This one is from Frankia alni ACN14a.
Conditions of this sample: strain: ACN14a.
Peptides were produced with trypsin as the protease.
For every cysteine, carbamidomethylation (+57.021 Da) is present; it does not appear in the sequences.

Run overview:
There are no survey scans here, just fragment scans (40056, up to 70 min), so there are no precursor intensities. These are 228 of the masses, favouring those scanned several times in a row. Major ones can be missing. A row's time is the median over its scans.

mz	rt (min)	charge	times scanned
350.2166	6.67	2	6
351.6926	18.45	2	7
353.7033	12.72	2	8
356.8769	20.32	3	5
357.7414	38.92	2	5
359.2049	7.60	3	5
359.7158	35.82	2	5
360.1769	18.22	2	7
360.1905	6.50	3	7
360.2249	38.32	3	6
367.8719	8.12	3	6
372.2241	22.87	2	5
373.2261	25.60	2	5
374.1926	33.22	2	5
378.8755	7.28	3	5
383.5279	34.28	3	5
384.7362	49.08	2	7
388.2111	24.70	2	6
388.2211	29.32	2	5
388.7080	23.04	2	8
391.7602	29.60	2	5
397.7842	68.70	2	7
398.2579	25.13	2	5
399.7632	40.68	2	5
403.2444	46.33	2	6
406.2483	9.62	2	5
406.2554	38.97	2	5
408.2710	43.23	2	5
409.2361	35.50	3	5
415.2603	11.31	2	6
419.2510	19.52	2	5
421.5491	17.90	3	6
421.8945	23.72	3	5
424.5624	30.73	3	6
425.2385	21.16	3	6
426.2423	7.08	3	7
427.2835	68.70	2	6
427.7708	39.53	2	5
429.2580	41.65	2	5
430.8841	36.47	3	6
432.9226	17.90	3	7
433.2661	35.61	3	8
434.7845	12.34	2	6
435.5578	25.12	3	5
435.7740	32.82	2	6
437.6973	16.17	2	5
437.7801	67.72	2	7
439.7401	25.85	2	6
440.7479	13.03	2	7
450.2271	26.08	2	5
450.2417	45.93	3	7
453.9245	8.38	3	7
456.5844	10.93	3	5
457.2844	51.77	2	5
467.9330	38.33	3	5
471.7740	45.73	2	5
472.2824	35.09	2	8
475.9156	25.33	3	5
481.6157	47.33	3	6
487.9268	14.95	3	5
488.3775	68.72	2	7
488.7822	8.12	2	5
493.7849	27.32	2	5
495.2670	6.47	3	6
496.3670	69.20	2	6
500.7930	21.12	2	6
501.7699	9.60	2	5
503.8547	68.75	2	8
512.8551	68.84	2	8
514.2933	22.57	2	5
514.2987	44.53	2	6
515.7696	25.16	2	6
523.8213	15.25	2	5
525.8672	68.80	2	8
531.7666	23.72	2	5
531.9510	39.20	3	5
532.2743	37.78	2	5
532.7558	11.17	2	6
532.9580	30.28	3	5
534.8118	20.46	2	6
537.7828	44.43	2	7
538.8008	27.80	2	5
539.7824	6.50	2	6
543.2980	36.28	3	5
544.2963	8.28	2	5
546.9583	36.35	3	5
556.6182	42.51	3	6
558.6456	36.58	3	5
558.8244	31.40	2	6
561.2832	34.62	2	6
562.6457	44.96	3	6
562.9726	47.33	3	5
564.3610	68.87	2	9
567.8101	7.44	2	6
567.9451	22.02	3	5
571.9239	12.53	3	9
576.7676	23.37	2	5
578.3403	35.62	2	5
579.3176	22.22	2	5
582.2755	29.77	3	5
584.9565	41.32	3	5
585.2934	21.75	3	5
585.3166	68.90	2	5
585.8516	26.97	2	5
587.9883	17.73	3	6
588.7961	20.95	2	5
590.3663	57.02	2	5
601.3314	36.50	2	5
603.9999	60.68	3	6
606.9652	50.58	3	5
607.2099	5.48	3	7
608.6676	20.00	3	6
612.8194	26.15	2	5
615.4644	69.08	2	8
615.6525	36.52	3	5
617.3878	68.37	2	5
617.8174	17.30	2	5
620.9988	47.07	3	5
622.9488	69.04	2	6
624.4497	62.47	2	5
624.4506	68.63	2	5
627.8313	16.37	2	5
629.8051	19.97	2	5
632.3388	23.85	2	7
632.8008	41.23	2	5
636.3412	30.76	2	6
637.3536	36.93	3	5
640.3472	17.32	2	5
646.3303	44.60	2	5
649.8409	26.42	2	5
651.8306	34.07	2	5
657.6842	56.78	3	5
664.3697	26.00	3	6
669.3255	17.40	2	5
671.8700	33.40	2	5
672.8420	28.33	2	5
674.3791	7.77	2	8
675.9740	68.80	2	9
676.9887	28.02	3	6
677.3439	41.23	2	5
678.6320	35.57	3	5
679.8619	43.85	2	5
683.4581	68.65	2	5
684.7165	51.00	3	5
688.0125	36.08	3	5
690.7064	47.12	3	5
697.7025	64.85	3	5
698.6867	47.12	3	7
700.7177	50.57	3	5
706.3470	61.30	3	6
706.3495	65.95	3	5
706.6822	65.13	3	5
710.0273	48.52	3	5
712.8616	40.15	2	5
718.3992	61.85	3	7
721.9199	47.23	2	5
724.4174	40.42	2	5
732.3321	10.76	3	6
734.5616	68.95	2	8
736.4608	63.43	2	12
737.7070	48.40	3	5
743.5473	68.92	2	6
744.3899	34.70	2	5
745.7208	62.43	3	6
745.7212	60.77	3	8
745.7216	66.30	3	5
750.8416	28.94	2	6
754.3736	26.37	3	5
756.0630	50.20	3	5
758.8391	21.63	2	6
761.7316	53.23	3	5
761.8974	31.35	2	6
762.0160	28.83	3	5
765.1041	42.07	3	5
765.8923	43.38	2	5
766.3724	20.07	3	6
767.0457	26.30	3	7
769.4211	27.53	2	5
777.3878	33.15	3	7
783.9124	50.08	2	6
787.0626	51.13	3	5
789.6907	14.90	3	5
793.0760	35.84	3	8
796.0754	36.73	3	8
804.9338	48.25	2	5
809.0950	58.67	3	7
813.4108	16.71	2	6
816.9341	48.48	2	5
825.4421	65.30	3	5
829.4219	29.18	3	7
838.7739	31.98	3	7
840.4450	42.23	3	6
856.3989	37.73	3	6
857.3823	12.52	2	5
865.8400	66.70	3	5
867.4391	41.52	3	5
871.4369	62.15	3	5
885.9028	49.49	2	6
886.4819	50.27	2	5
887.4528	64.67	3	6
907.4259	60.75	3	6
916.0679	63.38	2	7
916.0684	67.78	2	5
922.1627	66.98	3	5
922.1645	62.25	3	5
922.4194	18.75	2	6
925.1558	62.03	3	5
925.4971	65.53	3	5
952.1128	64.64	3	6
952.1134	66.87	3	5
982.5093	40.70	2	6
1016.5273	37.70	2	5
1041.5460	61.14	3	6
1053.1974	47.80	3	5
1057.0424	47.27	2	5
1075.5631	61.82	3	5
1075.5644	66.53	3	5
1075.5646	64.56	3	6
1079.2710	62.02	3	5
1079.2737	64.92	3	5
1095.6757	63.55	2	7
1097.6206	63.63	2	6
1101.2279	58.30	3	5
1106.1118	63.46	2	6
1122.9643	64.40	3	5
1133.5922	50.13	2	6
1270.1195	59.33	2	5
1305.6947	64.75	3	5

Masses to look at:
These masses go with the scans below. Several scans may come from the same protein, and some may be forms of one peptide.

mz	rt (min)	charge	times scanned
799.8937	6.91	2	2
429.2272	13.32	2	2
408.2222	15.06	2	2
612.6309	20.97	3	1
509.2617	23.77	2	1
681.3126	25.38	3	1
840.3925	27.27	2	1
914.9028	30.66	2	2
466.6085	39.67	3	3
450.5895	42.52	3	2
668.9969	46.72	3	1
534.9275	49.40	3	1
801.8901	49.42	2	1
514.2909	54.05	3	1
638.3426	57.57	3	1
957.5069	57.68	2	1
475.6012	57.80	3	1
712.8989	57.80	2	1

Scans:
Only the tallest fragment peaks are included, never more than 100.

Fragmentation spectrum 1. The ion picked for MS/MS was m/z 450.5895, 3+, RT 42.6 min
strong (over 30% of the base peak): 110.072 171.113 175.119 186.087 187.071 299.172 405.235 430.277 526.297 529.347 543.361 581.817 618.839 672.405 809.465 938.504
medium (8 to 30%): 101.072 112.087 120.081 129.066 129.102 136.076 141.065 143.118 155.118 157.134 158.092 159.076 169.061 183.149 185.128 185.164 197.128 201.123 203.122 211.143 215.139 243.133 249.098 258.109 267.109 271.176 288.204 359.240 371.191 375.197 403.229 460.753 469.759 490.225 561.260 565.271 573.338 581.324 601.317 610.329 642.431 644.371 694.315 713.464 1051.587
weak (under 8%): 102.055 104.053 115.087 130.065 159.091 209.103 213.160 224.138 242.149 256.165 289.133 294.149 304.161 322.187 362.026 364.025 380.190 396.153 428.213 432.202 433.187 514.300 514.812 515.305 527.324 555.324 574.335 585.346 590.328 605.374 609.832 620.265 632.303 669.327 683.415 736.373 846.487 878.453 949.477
Sequence: IGQLEHELAALR
Confidence: 0.99
Lower-ranked matches: none found
From: Uncharacterized protein (FRAAL1241, Q0RRB8)
Ion assignments: 175.12 y1 | 288.20 y2 | 359.24 y3 | 430.28 y4 | 543.36 y5 | 672.41 y6 | 809.47 y7 | 405.24 y7++ | 938.50 y8 | 469.76 y8++ | 1051.59 y9 | 526.30 y9++ | 590.33 y10++ | 618.84 y11++ | 171.11 b2 | 299.17 b3 | 158.09 y1-NH3 | 581.32 y10-H2O++ | 581.82 y10-NH3++ | 609.83 y11-H2O++ | 610.33 y11-NH3++ | 143.12 a2 | 271.18 a3 | 157.13 internal LA-CO | 185.13 internal LA | 186.09 internal GQ | 215.14 internal LE-CO | 242.15 internal QL | 243.13 internal LE | 249.10 internal EH-H2O | 256.17 internal LAA | 267.11 internal EH | 371.19 internal QLE | 380.19 internal LEH | 396.15 internal EHE | 428.21 internal GQLE | 101.07 immonium Q | 102.06 immonium E | 110.07 immonium H | 112.09 immonium R-NH3
Probable co-eluting peptide: VIAHLAVAGLVER (3+), giving 213.16 b2 | 304.16 y2 | 403.23 y3 | 573.34 y5 | 605.37 b6 | 644.37 y6

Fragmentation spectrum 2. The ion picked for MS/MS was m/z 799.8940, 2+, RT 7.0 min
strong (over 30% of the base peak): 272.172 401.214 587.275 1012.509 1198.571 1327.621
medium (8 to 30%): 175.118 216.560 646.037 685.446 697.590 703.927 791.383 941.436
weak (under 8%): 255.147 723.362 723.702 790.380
Sequence: AVHGHRPAADADEPR
Confidence: 0.90
Lower-ranked matches: none found
From: Uncharacterized protein (FRAAL1241, Q0RRB8)
Ion assignments: 175.12 y1 | 272.17 y2 | 401.21 y3 | 587.28 y5 | 941.44 y9 | 1012.51 b10 | 1198.57 b12 | 1327.62 b13 | 255.15 y2-NH3 | 791.38 parent-NH3++

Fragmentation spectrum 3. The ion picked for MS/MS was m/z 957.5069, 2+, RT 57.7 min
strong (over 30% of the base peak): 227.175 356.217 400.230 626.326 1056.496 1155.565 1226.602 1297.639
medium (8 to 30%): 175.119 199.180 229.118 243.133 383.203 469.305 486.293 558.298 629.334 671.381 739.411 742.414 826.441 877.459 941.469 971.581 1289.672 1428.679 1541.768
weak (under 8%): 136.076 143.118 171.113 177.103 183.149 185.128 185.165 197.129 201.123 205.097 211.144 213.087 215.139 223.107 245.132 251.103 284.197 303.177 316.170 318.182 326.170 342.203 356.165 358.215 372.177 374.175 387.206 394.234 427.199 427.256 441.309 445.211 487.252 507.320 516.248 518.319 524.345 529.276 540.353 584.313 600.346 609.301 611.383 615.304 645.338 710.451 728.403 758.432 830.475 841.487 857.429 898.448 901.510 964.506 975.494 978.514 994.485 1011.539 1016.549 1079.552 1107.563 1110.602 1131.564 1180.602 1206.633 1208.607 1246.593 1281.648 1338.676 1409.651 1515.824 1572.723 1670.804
Sequence: SYFPLVVLHDVGWPAGR picked at isotope +1
Confidence: 0.55
Lower-ranked matches: none found
From: Uncharacterized protein (FRAAL1241, Q0RRB8), if the peptide is right
Ion assignments: 175.12 y1 | 303.18 y3 | 400.23 y4 | 742.41 y7 | 857.43 y8 | 994.49 y9 | 1107.56 y10 | 1206.63 y11 | 1515.82 y14 | 758.43 y14++ | 251.10 b2 | 383.20 y4-NH3 | 901.51 b8-H2O | 223.11 a2 | 136.08 immonium Y

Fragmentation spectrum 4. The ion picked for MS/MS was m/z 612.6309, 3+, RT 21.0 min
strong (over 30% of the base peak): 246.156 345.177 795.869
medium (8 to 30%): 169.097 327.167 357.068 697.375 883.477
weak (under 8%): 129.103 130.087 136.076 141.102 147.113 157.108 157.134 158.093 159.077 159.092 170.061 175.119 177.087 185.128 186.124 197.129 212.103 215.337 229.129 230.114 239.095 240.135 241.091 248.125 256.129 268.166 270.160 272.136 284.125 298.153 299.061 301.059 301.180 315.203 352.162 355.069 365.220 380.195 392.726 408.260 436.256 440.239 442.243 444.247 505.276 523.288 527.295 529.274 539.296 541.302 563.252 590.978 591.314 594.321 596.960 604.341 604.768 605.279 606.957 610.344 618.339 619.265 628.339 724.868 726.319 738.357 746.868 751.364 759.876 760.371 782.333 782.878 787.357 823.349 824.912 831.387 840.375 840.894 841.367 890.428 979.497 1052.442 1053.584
Sequence: RDQYYNPDRVPADAR
Confidence: 0.99
Lower-ranked matches: none found
From: Uncharacterized protein (FRAAL1241, Q0RRB8)
Ion assignments: 175.12 y1 | 246.16 y2 | 529.27 y5 | 628.34 y6 | 392.73 y7++ | 782.88 y13++ | 272.14 b2 | 563.25 b4 | 726.32 b5 | 840.38 b6 | 1052.44 b8 | 604.77 b9++ | 738.36 b12++ | 795.87 b13++ | 831.39 b14++ | 157.11 y1-H2O | 158.09 y1-NH3 | 229.13 y2-NH3 | 979.50 y9-NH3 | 787.36 b13-NH3++ | 606.96 parent-NH3+++ | 268.17 internal VPA | 284.13 internal PAD | 136.08 immonium Y
Probable co-eluting peptide: ATGLSVSAVHQR (2+), giving 230.11 b3 | 440.24 y3 | 610.34 y5 | 697.38 y6 | 883.48 y8 | 1053.58 y10

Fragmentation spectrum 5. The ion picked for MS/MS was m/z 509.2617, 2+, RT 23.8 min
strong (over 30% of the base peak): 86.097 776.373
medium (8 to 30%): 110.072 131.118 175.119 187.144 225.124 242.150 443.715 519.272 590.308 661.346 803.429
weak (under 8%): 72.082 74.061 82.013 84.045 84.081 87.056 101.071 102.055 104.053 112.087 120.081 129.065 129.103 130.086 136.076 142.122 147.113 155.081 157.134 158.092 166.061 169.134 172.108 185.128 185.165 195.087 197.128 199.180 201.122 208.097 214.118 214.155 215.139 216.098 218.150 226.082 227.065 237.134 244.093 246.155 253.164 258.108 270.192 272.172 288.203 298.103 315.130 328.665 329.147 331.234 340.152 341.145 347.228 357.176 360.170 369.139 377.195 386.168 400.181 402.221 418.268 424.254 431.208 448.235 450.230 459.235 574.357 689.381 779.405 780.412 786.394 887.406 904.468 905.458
Sequence: LQDAAAAMAR
Confidence: 0.99
Lower-ranked matches: none found
From: Uncharacterized protein (FRAAL1241, Q0RRB8)
Ion assignments: 175.12 y1 | 246.16 y2 | 377.20 y3 | 448.24 y4 | 519.27 y5 | 590.31 y6 | 661.35 y7 | 776.37 y8 | 242.15 b2 | 357.18 b3 | 158.09 y1-NH3 | 360.17 y3-NH3 | 431.21 y4-NH3 | 887.41 y9-NH3 | 443.72 y9-H2O++ | 225.12 b2-NH3 | 340.15 b3-NH3 | 214.16 a2 | 214.12 internal AAA | 216.10 internal QD-CO | 244.09 internal QD | 258.11 internal DAA | 315.13 internal QDA | 329.15 internal DAAA | 386.17 internal QDAA | 84.05 immonium Q-NH3 | 86.10 immonium L/I | 101.07 immonium Q | 104.05 immonium M | 112.09 immonium R-NH3

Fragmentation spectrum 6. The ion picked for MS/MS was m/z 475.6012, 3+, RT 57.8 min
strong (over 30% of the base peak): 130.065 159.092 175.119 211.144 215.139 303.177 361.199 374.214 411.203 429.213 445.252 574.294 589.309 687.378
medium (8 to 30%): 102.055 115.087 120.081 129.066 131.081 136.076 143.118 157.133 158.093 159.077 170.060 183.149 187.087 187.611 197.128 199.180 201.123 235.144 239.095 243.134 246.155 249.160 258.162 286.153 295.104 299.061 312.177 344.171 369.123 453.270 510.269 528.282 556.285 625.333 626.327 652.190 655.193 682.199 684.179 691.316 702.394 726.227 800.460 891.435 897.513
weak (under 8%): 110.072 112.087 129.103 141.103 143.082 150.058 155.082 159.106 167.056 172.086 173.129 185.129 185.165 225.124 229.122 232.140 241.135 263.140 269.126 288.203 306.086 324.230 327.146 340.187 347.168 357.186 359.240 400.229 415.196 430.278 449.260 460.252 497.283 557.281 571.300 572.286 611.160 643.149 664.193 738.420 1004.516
Sequence: EIWVPLIEAAGAR
Confidence: 0.99
Lower-ranked matches: none found
From: Uncharacterized protein (FRAAL1241, Q0RRB8)
Ion assignments: 175.12 y1 | 246.16 y2 | 303.18 y3 | 374.21 y4 | 187.61 y4++ | 445.25 y5 | 574.29 y6 | 687.38 y7 | 800.46 y8 | 897.51 y9 | 449.26 y9++ | 243.13 b2 | 429.21 b3 | 528.28 b4 | 625.33 b5 | 738.42 b6 | 158.09 y1-NH3 | 286.15 y3-NH3 | 357.19 y4-NH3 | 556.29 y6-H2O | 225.12 b2-H2O | 411.20 b3-H2O | 510.27 b4-H2O | 102.06 a1 | 215.14 a2 | 115.09 internal AA-CO | 129.07 internal AG | 143.08 internal AA | 183.15 internal PL-CO | 197.13 internal VP | 211.14 internal PL | 324.23 internal PLI | 453.27 internal PLIE | 112.09 immonium R-NH3 | 159.09 immonium W

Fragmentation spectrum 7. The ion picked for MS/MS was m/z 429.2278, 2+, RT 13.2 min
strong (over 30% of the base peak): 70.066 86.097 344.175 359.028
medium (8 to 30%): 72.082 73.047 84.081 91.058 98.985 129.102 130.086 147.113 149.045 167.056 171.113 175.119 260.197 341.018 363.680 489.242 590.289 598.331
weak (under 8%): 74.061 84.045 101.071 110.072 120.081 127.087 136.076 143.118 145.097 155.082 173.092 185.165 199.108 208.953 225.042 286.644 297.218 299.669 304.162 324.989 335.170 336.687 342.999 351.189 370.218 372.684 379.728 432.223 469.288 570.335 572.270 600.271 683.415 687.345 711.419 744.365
Sequence: LGPTGQER
Confidence: 0.99
Lower-ranked matches: none found
From: Uncharacterized protein (FRAAL1241, Q0RRB8)
Ion assignments: 175.12 y1 | 304.16 y2 | 432.22 y3 | 489.24 y4 | 590.29 y5 | 687.35 y6 | 344.18 y6++ | 744.37 y7 | 372.68 y7++ | 171.11 b2 | 286.64 y5-H2O++ | 335.17 y6-H2O++ | 363.68 y7-H2O++ | 143.12 a2 | 70.07 immonium P | 74.06 immonium T | 84.05 immonium E-H2O | 86.10 immonium L/I | 101.07 immonium Q
Probable co-eluting peptide: VNRVELK (2+), giving 147.11 y1 | 260.20 y2 | 370.22 b3 | 469.29 b4 | 598.33 b5 | 711.42 b6

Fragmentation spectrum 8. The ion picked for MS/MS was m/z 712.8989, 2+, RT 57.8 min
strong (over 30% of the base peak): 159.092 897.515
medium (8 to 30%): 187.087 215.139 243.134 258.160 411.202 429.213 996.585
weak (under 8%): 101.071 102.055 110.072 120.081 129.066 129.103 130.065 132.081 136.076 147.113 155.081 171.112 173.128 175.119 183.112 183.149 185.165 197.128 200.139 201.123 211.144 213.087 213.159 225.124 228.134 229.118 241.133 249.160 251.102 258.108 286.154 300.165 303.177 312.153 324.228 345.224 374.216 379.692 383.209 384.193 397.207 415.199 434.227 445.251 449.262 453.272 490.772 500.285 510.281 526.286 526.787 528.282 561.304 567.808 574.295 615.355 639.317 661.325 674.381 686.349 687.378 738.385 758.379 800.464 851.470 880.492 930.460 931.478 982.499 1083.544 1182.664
Same neutral mass as scan 6, at another charge and at about the same time. The peaks in common include scan 6's y3, y4, y5, y6, y7, y8, y9 and y9++.
Sequence: EIWVPLIEAAGAR
Confidence: 0.99
Lower-ranked matches: none found
From: Uncharacterized protein (FRAAL1241, Q0RRB8)
Ion assignments: 175.12 y1 | 303.18 y3 | 374.22 y4 | 445.25 y5 | 574.30 y6 | 687.38 y7 | 800.46 y8 | 897.52 y9 | 449.26 y9++ | 996.59 y10 | 1182.66 y11 | 243.13 b2 | 429.21 b3 | 528.28 b4 | 286.15 y3-NH3 | 880.49 y9-NH3 | 225.12 b2-H2O | 411.20 b3-H2O | 102.06 a1 | 215.14 a2 | 500.29 a4 | 101.07 internal AG-CO | 129.07 internal AG | 183.15 internal PL-CO | 197.13 internal VP | 211.14 internal PL | 324.23 internal PLI | 383.21 internal WVP | 453.27 internal PLIE | 159.09 immonium W

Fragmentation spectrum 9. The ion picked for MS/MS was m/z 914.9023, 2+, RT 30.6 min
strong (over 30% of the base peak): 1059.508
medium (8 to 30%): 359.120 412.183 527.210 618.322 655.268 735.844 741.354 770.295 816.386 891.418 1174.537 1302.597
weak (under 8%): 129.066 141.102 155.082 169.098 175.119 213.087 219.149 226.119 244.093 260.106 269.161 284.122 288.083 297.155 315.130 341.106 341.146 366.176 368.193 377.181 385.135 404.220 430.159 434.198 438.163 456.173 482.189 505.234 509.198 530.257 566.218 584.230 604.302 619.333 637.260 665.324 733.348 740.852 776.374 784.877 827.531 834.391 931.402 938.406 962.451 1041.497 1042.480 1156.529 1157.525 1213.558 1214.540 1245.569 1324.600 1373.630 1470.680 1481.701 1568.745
Sequence: AGDDPAGADPAGTDLAGSDR
Confidence: 0.99
Lower-ranked matches: none found
From: Uncharacterized protein (FRAAL1241, Q0RRB8)
Ion assignments: 175.12 y1 | 377.18 y3 | 434.20 y4 | 505.23 y5 | 618.32 y6 | 733.35 y7 | 834.39 y8 | 891.42 y9 | 962.45 y10 | 1059.51 y11 | 530.26 y11++ | 1174.54 y12 | 1245.57 y13 | 1302.60 y14 | 1373.63 y15 | 1470.68 y16 | 735.84 y16++ | 129.07 b2 | 244.09 b3 | 359.12 b4 | 456.17 b5 | 527.21 b6 | 584.23 b7 | 655.27 b8 | 770.30 b9 | 816.39 y8-H2O | 1041.50 y11-H2O | 1042.48 y11-NH3 | 1156.53 y12-H2O | 341.11 b4-H2O | 438.16 b5-H2O | 509.20 b6-H2O | 566.22 b7-H2O | 637.26 b8-H2O | 141.10 internal PA-CO | 169.10 internal PA | 213.09 internal DP | 226.12 internal PAG | 284.12 internal DPA | 288.08 internal GDD | 297.16 internal PAGA | 315.13 internal AGAD | 341.15 internal DPAG | 385.14 internal GDDP | 412.18 internal PAGAD | 1157.53 y12-H2O isotope

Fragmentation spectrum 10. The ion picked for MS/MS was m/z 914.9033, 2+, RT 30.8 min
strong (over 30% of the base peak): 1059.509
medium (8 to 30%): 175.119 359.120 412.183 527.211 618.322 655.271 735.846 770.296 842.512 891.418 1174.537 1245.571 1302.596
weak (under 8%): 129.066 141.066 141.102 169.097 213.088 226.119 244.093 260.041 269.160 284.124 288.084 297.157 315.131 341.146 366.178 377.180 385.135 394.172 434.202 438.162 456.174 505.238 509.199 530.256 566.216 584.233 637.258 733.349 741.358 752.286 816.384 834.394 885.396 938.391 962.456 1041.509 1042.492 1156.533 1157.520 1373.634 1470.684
The same precursor as scan 9 and at about the same time. Recurring here: that scan's y11, y11++, y12, y13, y14, y15, y16 and y16++.
Sequence: AGDDPAGADPAGTDLAGSDR
Confidence: 0.99
Lower-ranked matches: none found
From: Uncharacterized protein (FRAAL1241, Q0RRB8)
Ion assignments: 175.12 y1 | 377.18 y3 | 434.20 y4 | 505.24 y5 | 618.32 y6 | 733.35 y7 | 834.39 y8 | 891.42 y9 | 962.46 y10 | 1059.51 y11 | 530.26 y11++ | 1174.54 y12 | 1245.57 y13 | 1302.60 y14 | 1373.63 y15 | 1470.68 y16 | 735.85 y16++ | 129.07 b2 | 244.09 b3 | 359.12 b4 | 456.17 b5 | 527.21 b6 | 584.23 b7 | 655.27 b8 | 770.30 b9 | 938.39 b11 | 816.38 y8-H2O | 1042.49 y11-NH3 | 1156.53 y12-H2O | 1157.52 y12-NH3 | 438.16 b5-H2O | 509.20 b6-H2O | 566.22 b7-H2O | 637.26 b8-H2O | 752.29 b9-H2O | 141.10 internal PA-CO | 169.10 internal PA | 213.09 internal DP | 226.12 internal PAG | 284.12 internal DPA | 288.08 internal GDD | 297.16 internal PAGA | 315.13 internal AGAD | 341.15 internal DPAG | 385.14 internal GDDP | 412.18 internal PAGAD

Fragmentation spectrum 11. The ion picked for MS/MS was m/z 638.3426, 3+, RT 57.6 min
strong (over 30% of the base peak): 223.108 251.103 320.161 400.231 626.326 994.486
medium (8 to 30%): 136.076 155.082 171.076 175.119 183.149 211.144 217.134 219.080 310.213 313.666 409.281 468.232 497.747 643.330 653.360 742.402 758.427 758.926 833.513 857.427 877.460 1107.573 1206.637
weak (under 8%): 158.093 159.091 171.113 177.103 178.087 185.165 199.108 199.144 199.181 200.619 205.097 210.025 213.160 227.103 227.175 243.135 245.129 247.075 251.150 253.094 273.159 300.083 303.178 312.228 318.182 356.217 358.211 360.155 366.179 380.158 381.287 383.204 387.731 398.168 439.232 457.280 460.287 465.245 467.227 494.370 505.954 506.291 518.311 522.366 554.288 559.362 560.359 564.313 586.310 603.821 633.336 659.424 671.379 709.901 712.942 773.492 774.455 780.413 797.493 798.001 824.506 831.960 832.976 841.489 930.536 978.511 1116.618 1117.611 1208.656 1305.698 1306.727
Sequence: SYFPLVVLHDVGWPAGR
Confidence: 0.99
Lower-ranked matches: none found
From: Uncharacterized protein (FRAAL1241, Q0RRB8)
Ion assignments: 175.12 y1 | 303.18 y3 | 400.23 y4 | 200.62 y4++ | 586.31 y5 | 643.33 y6 | 742.40 y7 | 857.43 y8 | 994.49 y9 | 497.75 y9++ | 1107.57 y10 | 554.29 y10++ | 1206.64 y11 | 603.82 y11++ | 1305.70 y12 | 653.36 y12++ | 709.90 y13++ | 758.43 y14++ | 505.95 y14+++ | 831.96 y15++ | 251.10 b2 | 398.17 b3 | 158.09 y1-NH3 | 383.20 y4-NH3 | 380.16 b3-H2O | 223.11 a2 | 183.15 internal PL-CO | 185.17 internal LV-CO | 199.14 internal VV | 211.14 internal PL | 213.16 internal LV | 217.13 internal FP-CO | 245.13 internal FP | 251.15 internal LH | 253.09 internal HD | 310.21 internal PLV | 312.23 internal LVV | 358.21 internal FPL | 366.18 internal LHD | 409.28 internal PLVV | 457.28 internal FPLV | 465.25 internal VLHD | 522.37 internal PLVVL | 659.42 internal PLVVLH | 136.08 immonium Y | 159.09 immonium W | 506.29 y14+++ isotope | 758.93 y14++ isotope
Probable co-eluting peptide: GFIEQGTTTTPFDMLVR (3+), giving 205.10 b2 | 318.18 b3 | 518.31 y4 | 633.34 y5 | 780.41 y6 | 877.46 y7 | 978.51 y8

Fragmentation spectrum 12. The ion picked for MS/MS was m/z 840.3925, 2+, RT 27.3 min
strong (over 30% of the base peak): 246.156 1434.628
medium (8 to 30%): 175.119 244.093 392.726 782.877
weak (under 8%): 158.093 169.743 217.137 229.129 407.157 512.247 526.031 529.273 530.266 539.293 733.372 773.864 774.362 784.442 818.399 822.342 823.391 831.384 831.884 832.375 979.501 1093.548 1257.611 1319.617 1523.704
Relative to scan 4, the neutral mass is about 156.10 Da lighter. The peaks in common include scan 4's y1, y2, y5, y7++ and y13++. Shifted by that mass: that scan's b4 to 407.16 (b3 here).
Sequence: DQYYNPDRVPADAR
Confidence: 0.99
Lower-ranked matches: none found
From: Uncharacterized protein (FRAAL1241, Q0RRB8)
Ion assignments: 175.12 y1 | 246.16 y2 | 529.27 y5 | 784.44 y7 | 392.73 y7++ | 782.88 y13++ | 244.09 b2 | 407.16 b3 | 1434.63 b12 | 158.09 y1-NH3 | 229.13 y2-NH3 | 512.25 y5-NH3 | 979.50 y9-NH3 | 1093.55 y10-NH3 | 774.36 y13-NH3++ | 831.38 parent-H2O++ | 831.88 parent-NH3++

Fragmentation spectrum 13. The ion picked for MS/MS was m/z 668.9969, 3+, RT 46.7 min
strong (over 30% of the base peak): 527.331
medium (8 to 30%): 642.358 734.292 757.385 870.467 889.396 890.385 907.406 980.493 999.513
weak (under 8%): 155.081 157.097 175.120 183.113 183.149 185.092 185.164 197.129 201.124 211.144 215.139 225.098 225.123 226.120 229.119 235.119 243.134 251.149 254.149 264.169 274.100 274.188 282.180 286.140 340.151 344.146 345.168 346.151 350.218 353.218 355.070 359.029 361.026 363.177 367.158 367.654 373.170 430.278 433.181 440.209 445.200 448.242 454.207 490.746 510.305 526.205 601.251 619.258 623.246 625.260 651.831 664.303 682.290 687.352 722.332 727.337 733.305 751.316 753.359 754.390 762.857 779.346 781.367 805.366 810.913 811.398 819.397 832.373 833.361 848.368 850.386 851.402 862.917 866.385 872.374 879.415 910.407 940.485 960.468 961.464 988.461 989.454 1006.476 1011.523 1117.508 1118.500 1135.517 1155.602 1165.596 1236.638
Sequence: QPHSWDVGVEIDDPGVVR
Confidence: 0.99
Lower-ranked matches: none found
From: Uncharacterized protein (FRAAL1241, Q0RRB8)
Ion assignments: 175.12 y1 | 274.19 y2 | 430.28 y4 | 527.33 y5 | 264.17 y5++ | 642.36 y6 | 757.39 y7 | 870.47 y8 | 999.51 y9 | 1155.60 y11 | 226.12 b2 | 363.18 b3 | 751.32 b6 | 850.39 b7 | 907.41 b8 | 454.21 b8++ | 1006.48 b9 | 1135.52 b10 | 510.31 y5-NH3 | 345.17 b3-H2O | 346.15 b3-NH3 | 433.18 b4-NH3 | 619.26 b5-NH3 | 733.31 b6-H2O | 734.29 b6-NH3 | 367.16 b6-H2O++ | 832.37 b7-H2O | 833.36 b7-NH3 | 889.40 b8-H2O | 890.39 b8-NH3 | 445.20 b8-H2O++ | 988.46 b9-H2O | 989.45 b9-NH3 | 1117.51 b10-H2O | 1118.50 b10-NH3 | 779.35 b14-H2O++ | 879.42 a8 | 155.08 internal PG | 157.10 internal VG | 201.12 internal VE-CO | 215.14 internal EI-CO | 225.10 internal HS | 225.12 internal EI-H2O | 229.12 internal VE | 235.12 internal PH | 243.13 internal EI | 254.15 internal PGV | 286.14 internal GVE | 344.15 internal IDD | 353.22 internal PGVV | 526.21 internal HSWD | 722.33 internal PHSWDV

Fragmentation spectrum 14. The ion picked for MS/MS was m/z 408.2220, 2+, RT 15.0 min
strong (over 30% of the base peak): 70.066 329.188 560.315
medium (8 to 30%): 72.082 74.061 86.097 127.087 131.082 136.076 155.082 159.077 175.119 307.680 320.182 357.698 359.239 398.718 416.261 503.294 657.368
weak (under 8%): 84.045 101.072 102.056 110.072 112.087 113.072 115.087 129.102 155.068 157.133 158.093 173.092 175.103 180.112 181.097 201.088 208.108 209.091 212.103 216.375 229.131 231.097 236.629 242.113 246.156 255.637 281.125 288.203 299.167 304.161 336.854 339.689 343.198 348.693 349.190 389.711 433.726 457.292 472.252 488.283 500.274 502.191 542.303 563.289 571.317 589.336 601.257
Sequence: TGPGSGLAR
Confidence: 0.99
Lower-ranked matches: none found
From: Uncharacterized protein (FRAAL1241, Q0RRB8)
Ion assignments: 175.12 y1 | 246.16 y2 | 359.24 y3 | 416.26 y4 | 503.29 y5 | 560.32 y6 | 657.37 y7 | 329.19 y7++ | 357.70 y8++ | 159.08 b2 | 158.09 y1-NH3 | 229.13 y2-NH3 | 542.30 y6-H2O | 320.18 y7-H2O++ | 348.69 y8-H2O++ | 74.06 a1 | 131.08 a2 | 127.09 internal GP-CO | 155.08 internal GP | 212.10 internal GPG | 242.11 internal PGS | 70.07 immonium P | 86.10 immonium L/I | 112.09 immonium R-NH3

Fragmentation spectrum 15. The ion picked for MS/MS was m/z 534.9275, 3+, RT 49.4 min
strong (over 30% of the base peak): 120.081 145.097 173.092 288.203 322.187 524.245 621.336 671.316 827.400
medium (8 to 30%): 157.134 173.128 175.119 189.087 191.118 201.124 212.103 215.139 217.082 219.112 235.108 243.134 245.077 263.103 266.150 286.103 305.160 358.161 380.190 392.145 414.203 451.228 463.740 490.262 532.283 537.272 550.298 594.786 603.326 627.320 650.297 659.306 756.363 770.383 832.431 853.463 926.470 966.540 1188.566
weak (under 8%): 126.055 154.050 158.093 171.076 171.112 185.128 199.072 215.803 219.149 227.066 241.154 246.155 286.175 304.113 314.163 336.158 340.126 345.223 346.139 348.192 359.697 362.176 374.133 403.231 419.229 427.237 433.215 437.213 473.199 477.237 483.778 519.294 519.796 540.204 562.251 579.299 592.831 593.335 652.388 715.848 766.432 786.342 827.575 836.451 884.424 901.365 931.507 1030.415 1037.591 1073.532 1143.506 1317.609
Sequence: TAIEDFVAEHSDLR
Confidence: 0.90
Lower-ranked matches: none found
From: Uncharacterized protein (FRAAL1241, Q0RRB8)
Ion assignments: 175.12 y1 | 288.20 y2 | 403.23 y3 | 490.26 y4 | 627.32 y5 | 314.16 y5++ | 756.36 y6 | 827.40 y7 | 414.20 y7++ | 926.47 y8 | 463.74 y8++ | 1073.53 y9 | 537.27 y9++ | 1188.57 y10 | 594.79 y10++ | 1317.61 y11 | 659.31 y11++ | 715.85 y12++ | 173.09 b2 | 286.18 b3 | 158.09 y1-NH3 | 305.16 y5-H2O++ | 650.30 y11-H2O++ | 145.10 a2 | 157.13 internal AI-CO | 171.11 internal VA | 185.13 internal AI | 215.14 internal IE-CO | 227.07 internal ED-H2O | 235.11 internal DF-CO | 243.13 internal IE | 245.08 internal ED | 263.10 internal DF | 340.13 internal HSD | 358.16 internal IED | 374.13 internal EDF-H2O | 392.15 internal EDF | 437.21 internal VAEH | 120.08 immonium F
Probable co-eluting peptide: SESLFALSNGHIGLR (3+), giving 217.08 b2 | 304.11 b3 | 345.22 y3 | 652.39 y6 | 766.43 y7 | 853.46 y8 | 1037.59 y10

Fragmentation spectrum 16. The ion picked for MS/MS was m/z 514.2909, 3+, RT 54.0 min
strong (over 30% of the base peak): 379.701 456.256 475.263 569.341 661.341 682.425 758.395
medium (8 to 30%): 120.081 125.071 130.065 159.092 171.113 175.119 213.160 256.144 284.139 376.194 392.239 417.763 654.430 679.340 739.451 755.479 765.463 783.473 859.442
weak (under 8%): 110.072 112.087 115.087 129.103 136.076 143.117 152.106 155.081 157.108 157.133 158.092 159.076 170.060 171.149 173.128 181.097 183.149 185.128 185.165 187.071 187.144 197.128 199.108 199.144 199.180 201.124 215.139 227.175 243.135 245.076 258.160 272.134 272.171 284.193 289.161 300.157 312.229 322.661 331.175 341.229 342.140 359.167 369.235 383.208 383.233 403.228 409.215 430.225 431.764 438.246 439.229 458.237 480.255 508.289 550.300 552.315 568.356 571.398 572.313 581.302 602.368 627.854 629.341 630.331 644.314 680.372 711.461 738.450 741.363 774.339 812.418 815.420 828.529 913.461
Sequence: RIADLLTPWVSNR
Confidence: 0.99
Lower-ranked matches: none found
From: Uncharacterized protein (FRAAL1241, Q0RRB8)
Ion assignments: 175.12 y1 | 289.16 y2 | 376.19 y3 | 475.26 y4 | 661.34 y5 | 331.18 y5++ | 758.40 y6 | 379.70 y6++ | 859.44 y7 | 430.23 y7++ | 341.23 b3 | 456.26 b4 | 569.34 b5 | 682.43 b6 | 783.47 b7 | 392.24 b7++ | 157.11 y1-H2O | 158.09 y1-NH3 | 272.13 y2-NH3 | 359.17 y3-NH3 | 458.24 y4-NH3 | 644.31 y5-NH3 | 322.66 y5-NH3++ | 741.36 y6-NH3 | 438.25 b4-H2O | 439.23 b4-NH3 | 552.32 b5-NH3 | 765.46 b7-H2O | 383.23 b7-H2O++ | 431.76 b8-H2O++ | 654.43 a6 | 755.48 a7 | 508.29 parent-H2O+++ | 157.13 internal IA-CO | 159.08 internal AD-CO | 171.11 internal TP-CO | 181.10 internal TP-H2O | 185.13 internal IA | 187.07 internal AD | 187.14 internal LT-CO | 197.13 internal LT-H2O | 199.11 internal TP | 199.18 internal LL-CO | 215.14 internal LT | 227.18 internal LL | 256.14 internal PW-CO | 284.14 internal PW | 300.16 internal IAD | 383.21 internal PWV | 112.09 immonium R-NH3 | 159.09 immonium W

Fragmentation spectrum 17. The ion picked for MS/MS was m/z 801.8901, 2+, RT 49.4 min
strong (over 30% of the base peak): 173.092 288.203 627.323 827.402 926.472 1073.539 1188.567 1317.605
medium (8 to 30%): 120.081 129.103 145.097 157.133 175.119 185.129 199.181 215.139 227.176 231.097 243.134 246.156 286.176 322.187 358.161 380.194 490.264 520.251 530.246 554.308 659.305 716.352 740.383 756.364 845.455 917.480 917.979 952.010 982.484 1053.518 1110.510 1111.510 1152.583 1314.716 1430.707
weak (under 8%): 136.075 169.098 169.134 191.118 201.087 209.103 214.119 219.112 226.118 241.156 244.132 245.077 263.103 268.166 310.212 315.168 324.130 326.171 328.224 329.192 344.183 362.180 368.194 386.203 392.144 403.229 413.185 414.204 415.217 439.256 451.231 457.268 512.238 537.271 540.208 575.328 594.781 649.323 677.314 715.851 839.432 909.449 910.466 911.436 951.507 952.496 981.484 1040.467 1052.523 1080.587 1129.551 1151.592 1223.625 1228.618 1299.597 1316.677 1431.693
The same neutral mass as scan 15, at another charge and at about the same time. Recurring here: that scan's y8, y9, y9++, y10, y10++, y11, y11++ and y12++.
Sequence: TAIEDFVAEHSDLR
Confidence: 0.99
Lower-ranked matches: none found
From: Uncharacterized protein (FRAAL1241, Q0RRB8)
Ion assignments: 175.12 y1 | 288.20 y2 | 403.23 y3 | 490.26 y4 | 627.32 y5 | 756.36 y6 | 827.40 y7 | 414.20 y7++ | 926.47 y8 | 1073.54 y9 | 537.27 y9++ | 1188.57 y10 | 594.78 y10++ | 1317.61 y11 | 659.31 y11++ | 1430.71 y12 | 715.85 y12++ | 173.09 b2 | 286.18 b3 | 415.22 b4 | 530.25 b5 | 677.31 b6 | 386.20 y3-NH3 | 909.45 y8-NH3 | 1299.60 y11-H2O | 268.17 b3-H2O | 512.24 b5-H2O | 145.10 a2 | 649.32 a6 | 157.13 internal AI-CO | 185.13 internal AI | 201.09 internal AE | 215.14 internal IE-CO | 243.13 internal IE | 245.08 internal ED | 263.10 internal DF | 358.16 internal IED | 392.14 internal EDF | 120.08 immonium F | 716.35 y12++ isotope

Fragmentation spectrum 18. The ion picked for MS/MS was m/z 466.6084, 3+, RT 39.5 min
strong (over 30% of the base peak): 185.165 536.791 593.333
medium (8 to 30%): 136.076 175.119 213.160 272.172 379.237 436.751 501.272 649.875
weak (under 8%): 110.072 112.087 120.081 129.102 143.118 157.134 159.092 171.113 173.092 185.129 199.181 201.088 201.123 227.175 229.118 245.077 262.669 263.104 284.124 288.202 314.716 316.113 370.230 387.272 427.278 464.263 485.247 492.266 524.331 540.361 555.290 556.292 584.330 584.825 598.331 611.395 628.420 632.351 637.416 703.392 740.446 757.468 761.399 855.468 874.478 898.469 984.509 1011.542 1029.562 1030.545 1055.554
Sequence: NRVDLYLHVLR
Confidence: 0.90
Lower-ranked matches: none found
From: Uncharacterized protein (FRAAL1241, Q0RRB8)
Ion assignments: 175.12 y1 | 288.20 y2 | 387.27 y3 | 524.33 y4 | 262.67 y4++ | 637.42 y5 | 485.25 b4 | 598.33 b5 | 761.40 b6 | 874.48 b7 | 1011.54 b8 | 110.07 immonium H | 112.09 immonium R-NH3 | 136.08 immonium Y

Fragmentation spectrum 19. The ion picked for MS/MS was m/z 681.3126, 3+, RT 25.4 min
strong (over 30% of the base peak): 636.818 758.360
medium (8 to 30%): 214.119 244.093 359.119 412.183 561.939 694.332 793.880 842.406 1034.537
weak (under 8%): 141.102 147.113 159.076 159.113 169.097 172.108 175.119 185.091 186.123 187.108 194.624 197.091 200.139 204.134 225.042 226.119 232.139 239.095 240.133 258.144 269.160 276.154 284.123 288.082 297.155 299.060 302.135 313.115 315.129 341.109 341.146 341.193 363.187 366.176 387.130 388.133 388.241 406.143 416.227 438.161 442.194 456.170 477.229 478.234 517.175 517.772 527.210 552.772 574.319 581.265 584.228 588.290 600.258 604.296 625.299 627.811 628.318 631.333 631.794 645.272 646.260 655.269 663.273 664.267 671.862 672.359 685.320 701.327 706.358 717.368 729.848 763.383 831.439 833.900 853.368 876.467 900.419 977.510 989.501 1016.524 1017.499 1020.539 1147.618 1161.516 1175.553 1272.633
Compared with scan 10, this peptide measures about 213.12 Da heavier. Recurring here: scan 10's b3, b4, b5, b6, b7, b8 and y1. Moved by the same mass, divided by the ion's charge: scan 10's y6 to 831.44 (y8 here), y11 to 1272.63 (y13 here), y11++ to 636.82 (y13++ here), y16++ to 842.41 (y18++ here).
Sequence: AGDDPAGADPAGTDLAGSDRGR
Confidence: 0.99
Lower-ranked matches: none found
From: Uncharacterized protein (FRAAL1241, Q0RRB8)
Ion assignments: 175.12 y1 | 232.14 y2 | 388.24 y3 | 194.62 y3++ | 831.44 y8 | 416.23 y8++ | 552.77 y11++ | 588.29 y12++ | 1272.63 y13 | 636.82 y13++ | 694.33 y14++ | 729.85 y15++ | 758.36 y16++ | 793.88 y17++ | 842.41 y18++ | 244.09 b3 | 359.12 b4 | 456.17 b5 | 527.21 b6 | 584.23 b7 | 655.27 b8 | 701.33 y7-NH3 | 627.81 y13-H2O++ | 685.32 y14-H2O++ | 833.90 y18-NH3++ | 341.11 b4-H2O | 438.16 b5-H2O | 141.10 internal PA-CO | 159.08 internal GT | 169.10 internal PA | 226.12 internal PAG | 284.12 internal DPA | 288.08 internal GDD | 297.16 internal PAGA | 315.13 internal AGAD | 341.15 internal DPAG | 412.18 internal PAGAD | 442.19 internal PAGTD | 628.32 y13-H2O++ isotope

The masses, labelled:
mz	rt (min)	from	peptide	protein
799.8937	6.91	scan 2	AVHGHRPAADADEPR	Uncharacterized protein (Q0RRB8)
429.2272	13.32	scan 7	LGPTGQER	Uncharacterized protein (Q0RRB8)
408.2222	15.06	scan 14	TGPGSGLAR	Uncharacterized protein (Q0RRB8)
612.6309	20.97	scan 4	RDQYYNPDRVPADAR	Uncharacterized protein (Q0RRB8)
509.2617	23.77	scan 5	LQDAAAAMAR	Uncharacterized protein (Q0RRB8)
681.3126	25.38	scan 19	AGDDPAGADPAGTDLAGSDRGR	Uncharacterized protein (Q0RRB8)
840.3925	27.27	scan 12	DQYYNPDRVPADAR	Uncharacterized protein (Q0RRB8)
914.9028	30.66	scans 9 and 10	AGDDPAGADPAGTDLAGSDR	Uncharacterized protein (Q0RRB8)
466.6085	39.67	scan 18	NRVDLYLHVLR	Uncharacterized protein (Q0RRB8)
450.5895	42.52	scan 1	IGQLEHELAALR	Uncharacterized protein (Q0RRB8)
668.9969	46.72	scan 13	QPHSWDVGVEIDDPGVVR	Uncharacterized protein (Q0RRB8)
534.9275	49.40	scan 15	TAIEDFVAEHSDLR	Uncharacterized protein (Q0RRB8)
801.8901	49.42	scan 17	TAIEDFVAEHSDLR	Uncharacterized protein (Q0RRB8)
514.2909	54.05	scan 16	RIADLLTPWVSNR	Uncharacterized protein (Q0RRB8)
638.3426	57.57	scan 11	SYFPLVVLHDVGWPAGR	Uncharacterized protein (Q0RRB8)
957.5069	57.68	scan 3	SYFPLVVLHDVGWPAGR picked at isotope +1 (uncertain)	Uncharacterized protein (Q0RRB8), if the peptide is right
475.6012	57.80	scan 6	EIWVPLIEAAGAR	Uncharacterized protein (Q0RRB8)
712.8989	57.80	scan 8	EIWVPLIEAAGAR	Uncharacterized protein (Q0RRB8)

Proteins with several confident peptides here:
- Scans 1, 2, 4, 5, 6, 7, 8, 9, 10, 11, 12, 13, 14, 15, 16, 17, 18 and 19: 15 peptides of Uncharacterized protein (FRAAL1241, Q0RRB8). These scans cover residues 26-56, 85-97, 192-241, 265-278, 301-313, 321-341, 368-379, 389-403 and 419-426 of its 468 residues. Scan 3 may belong here too.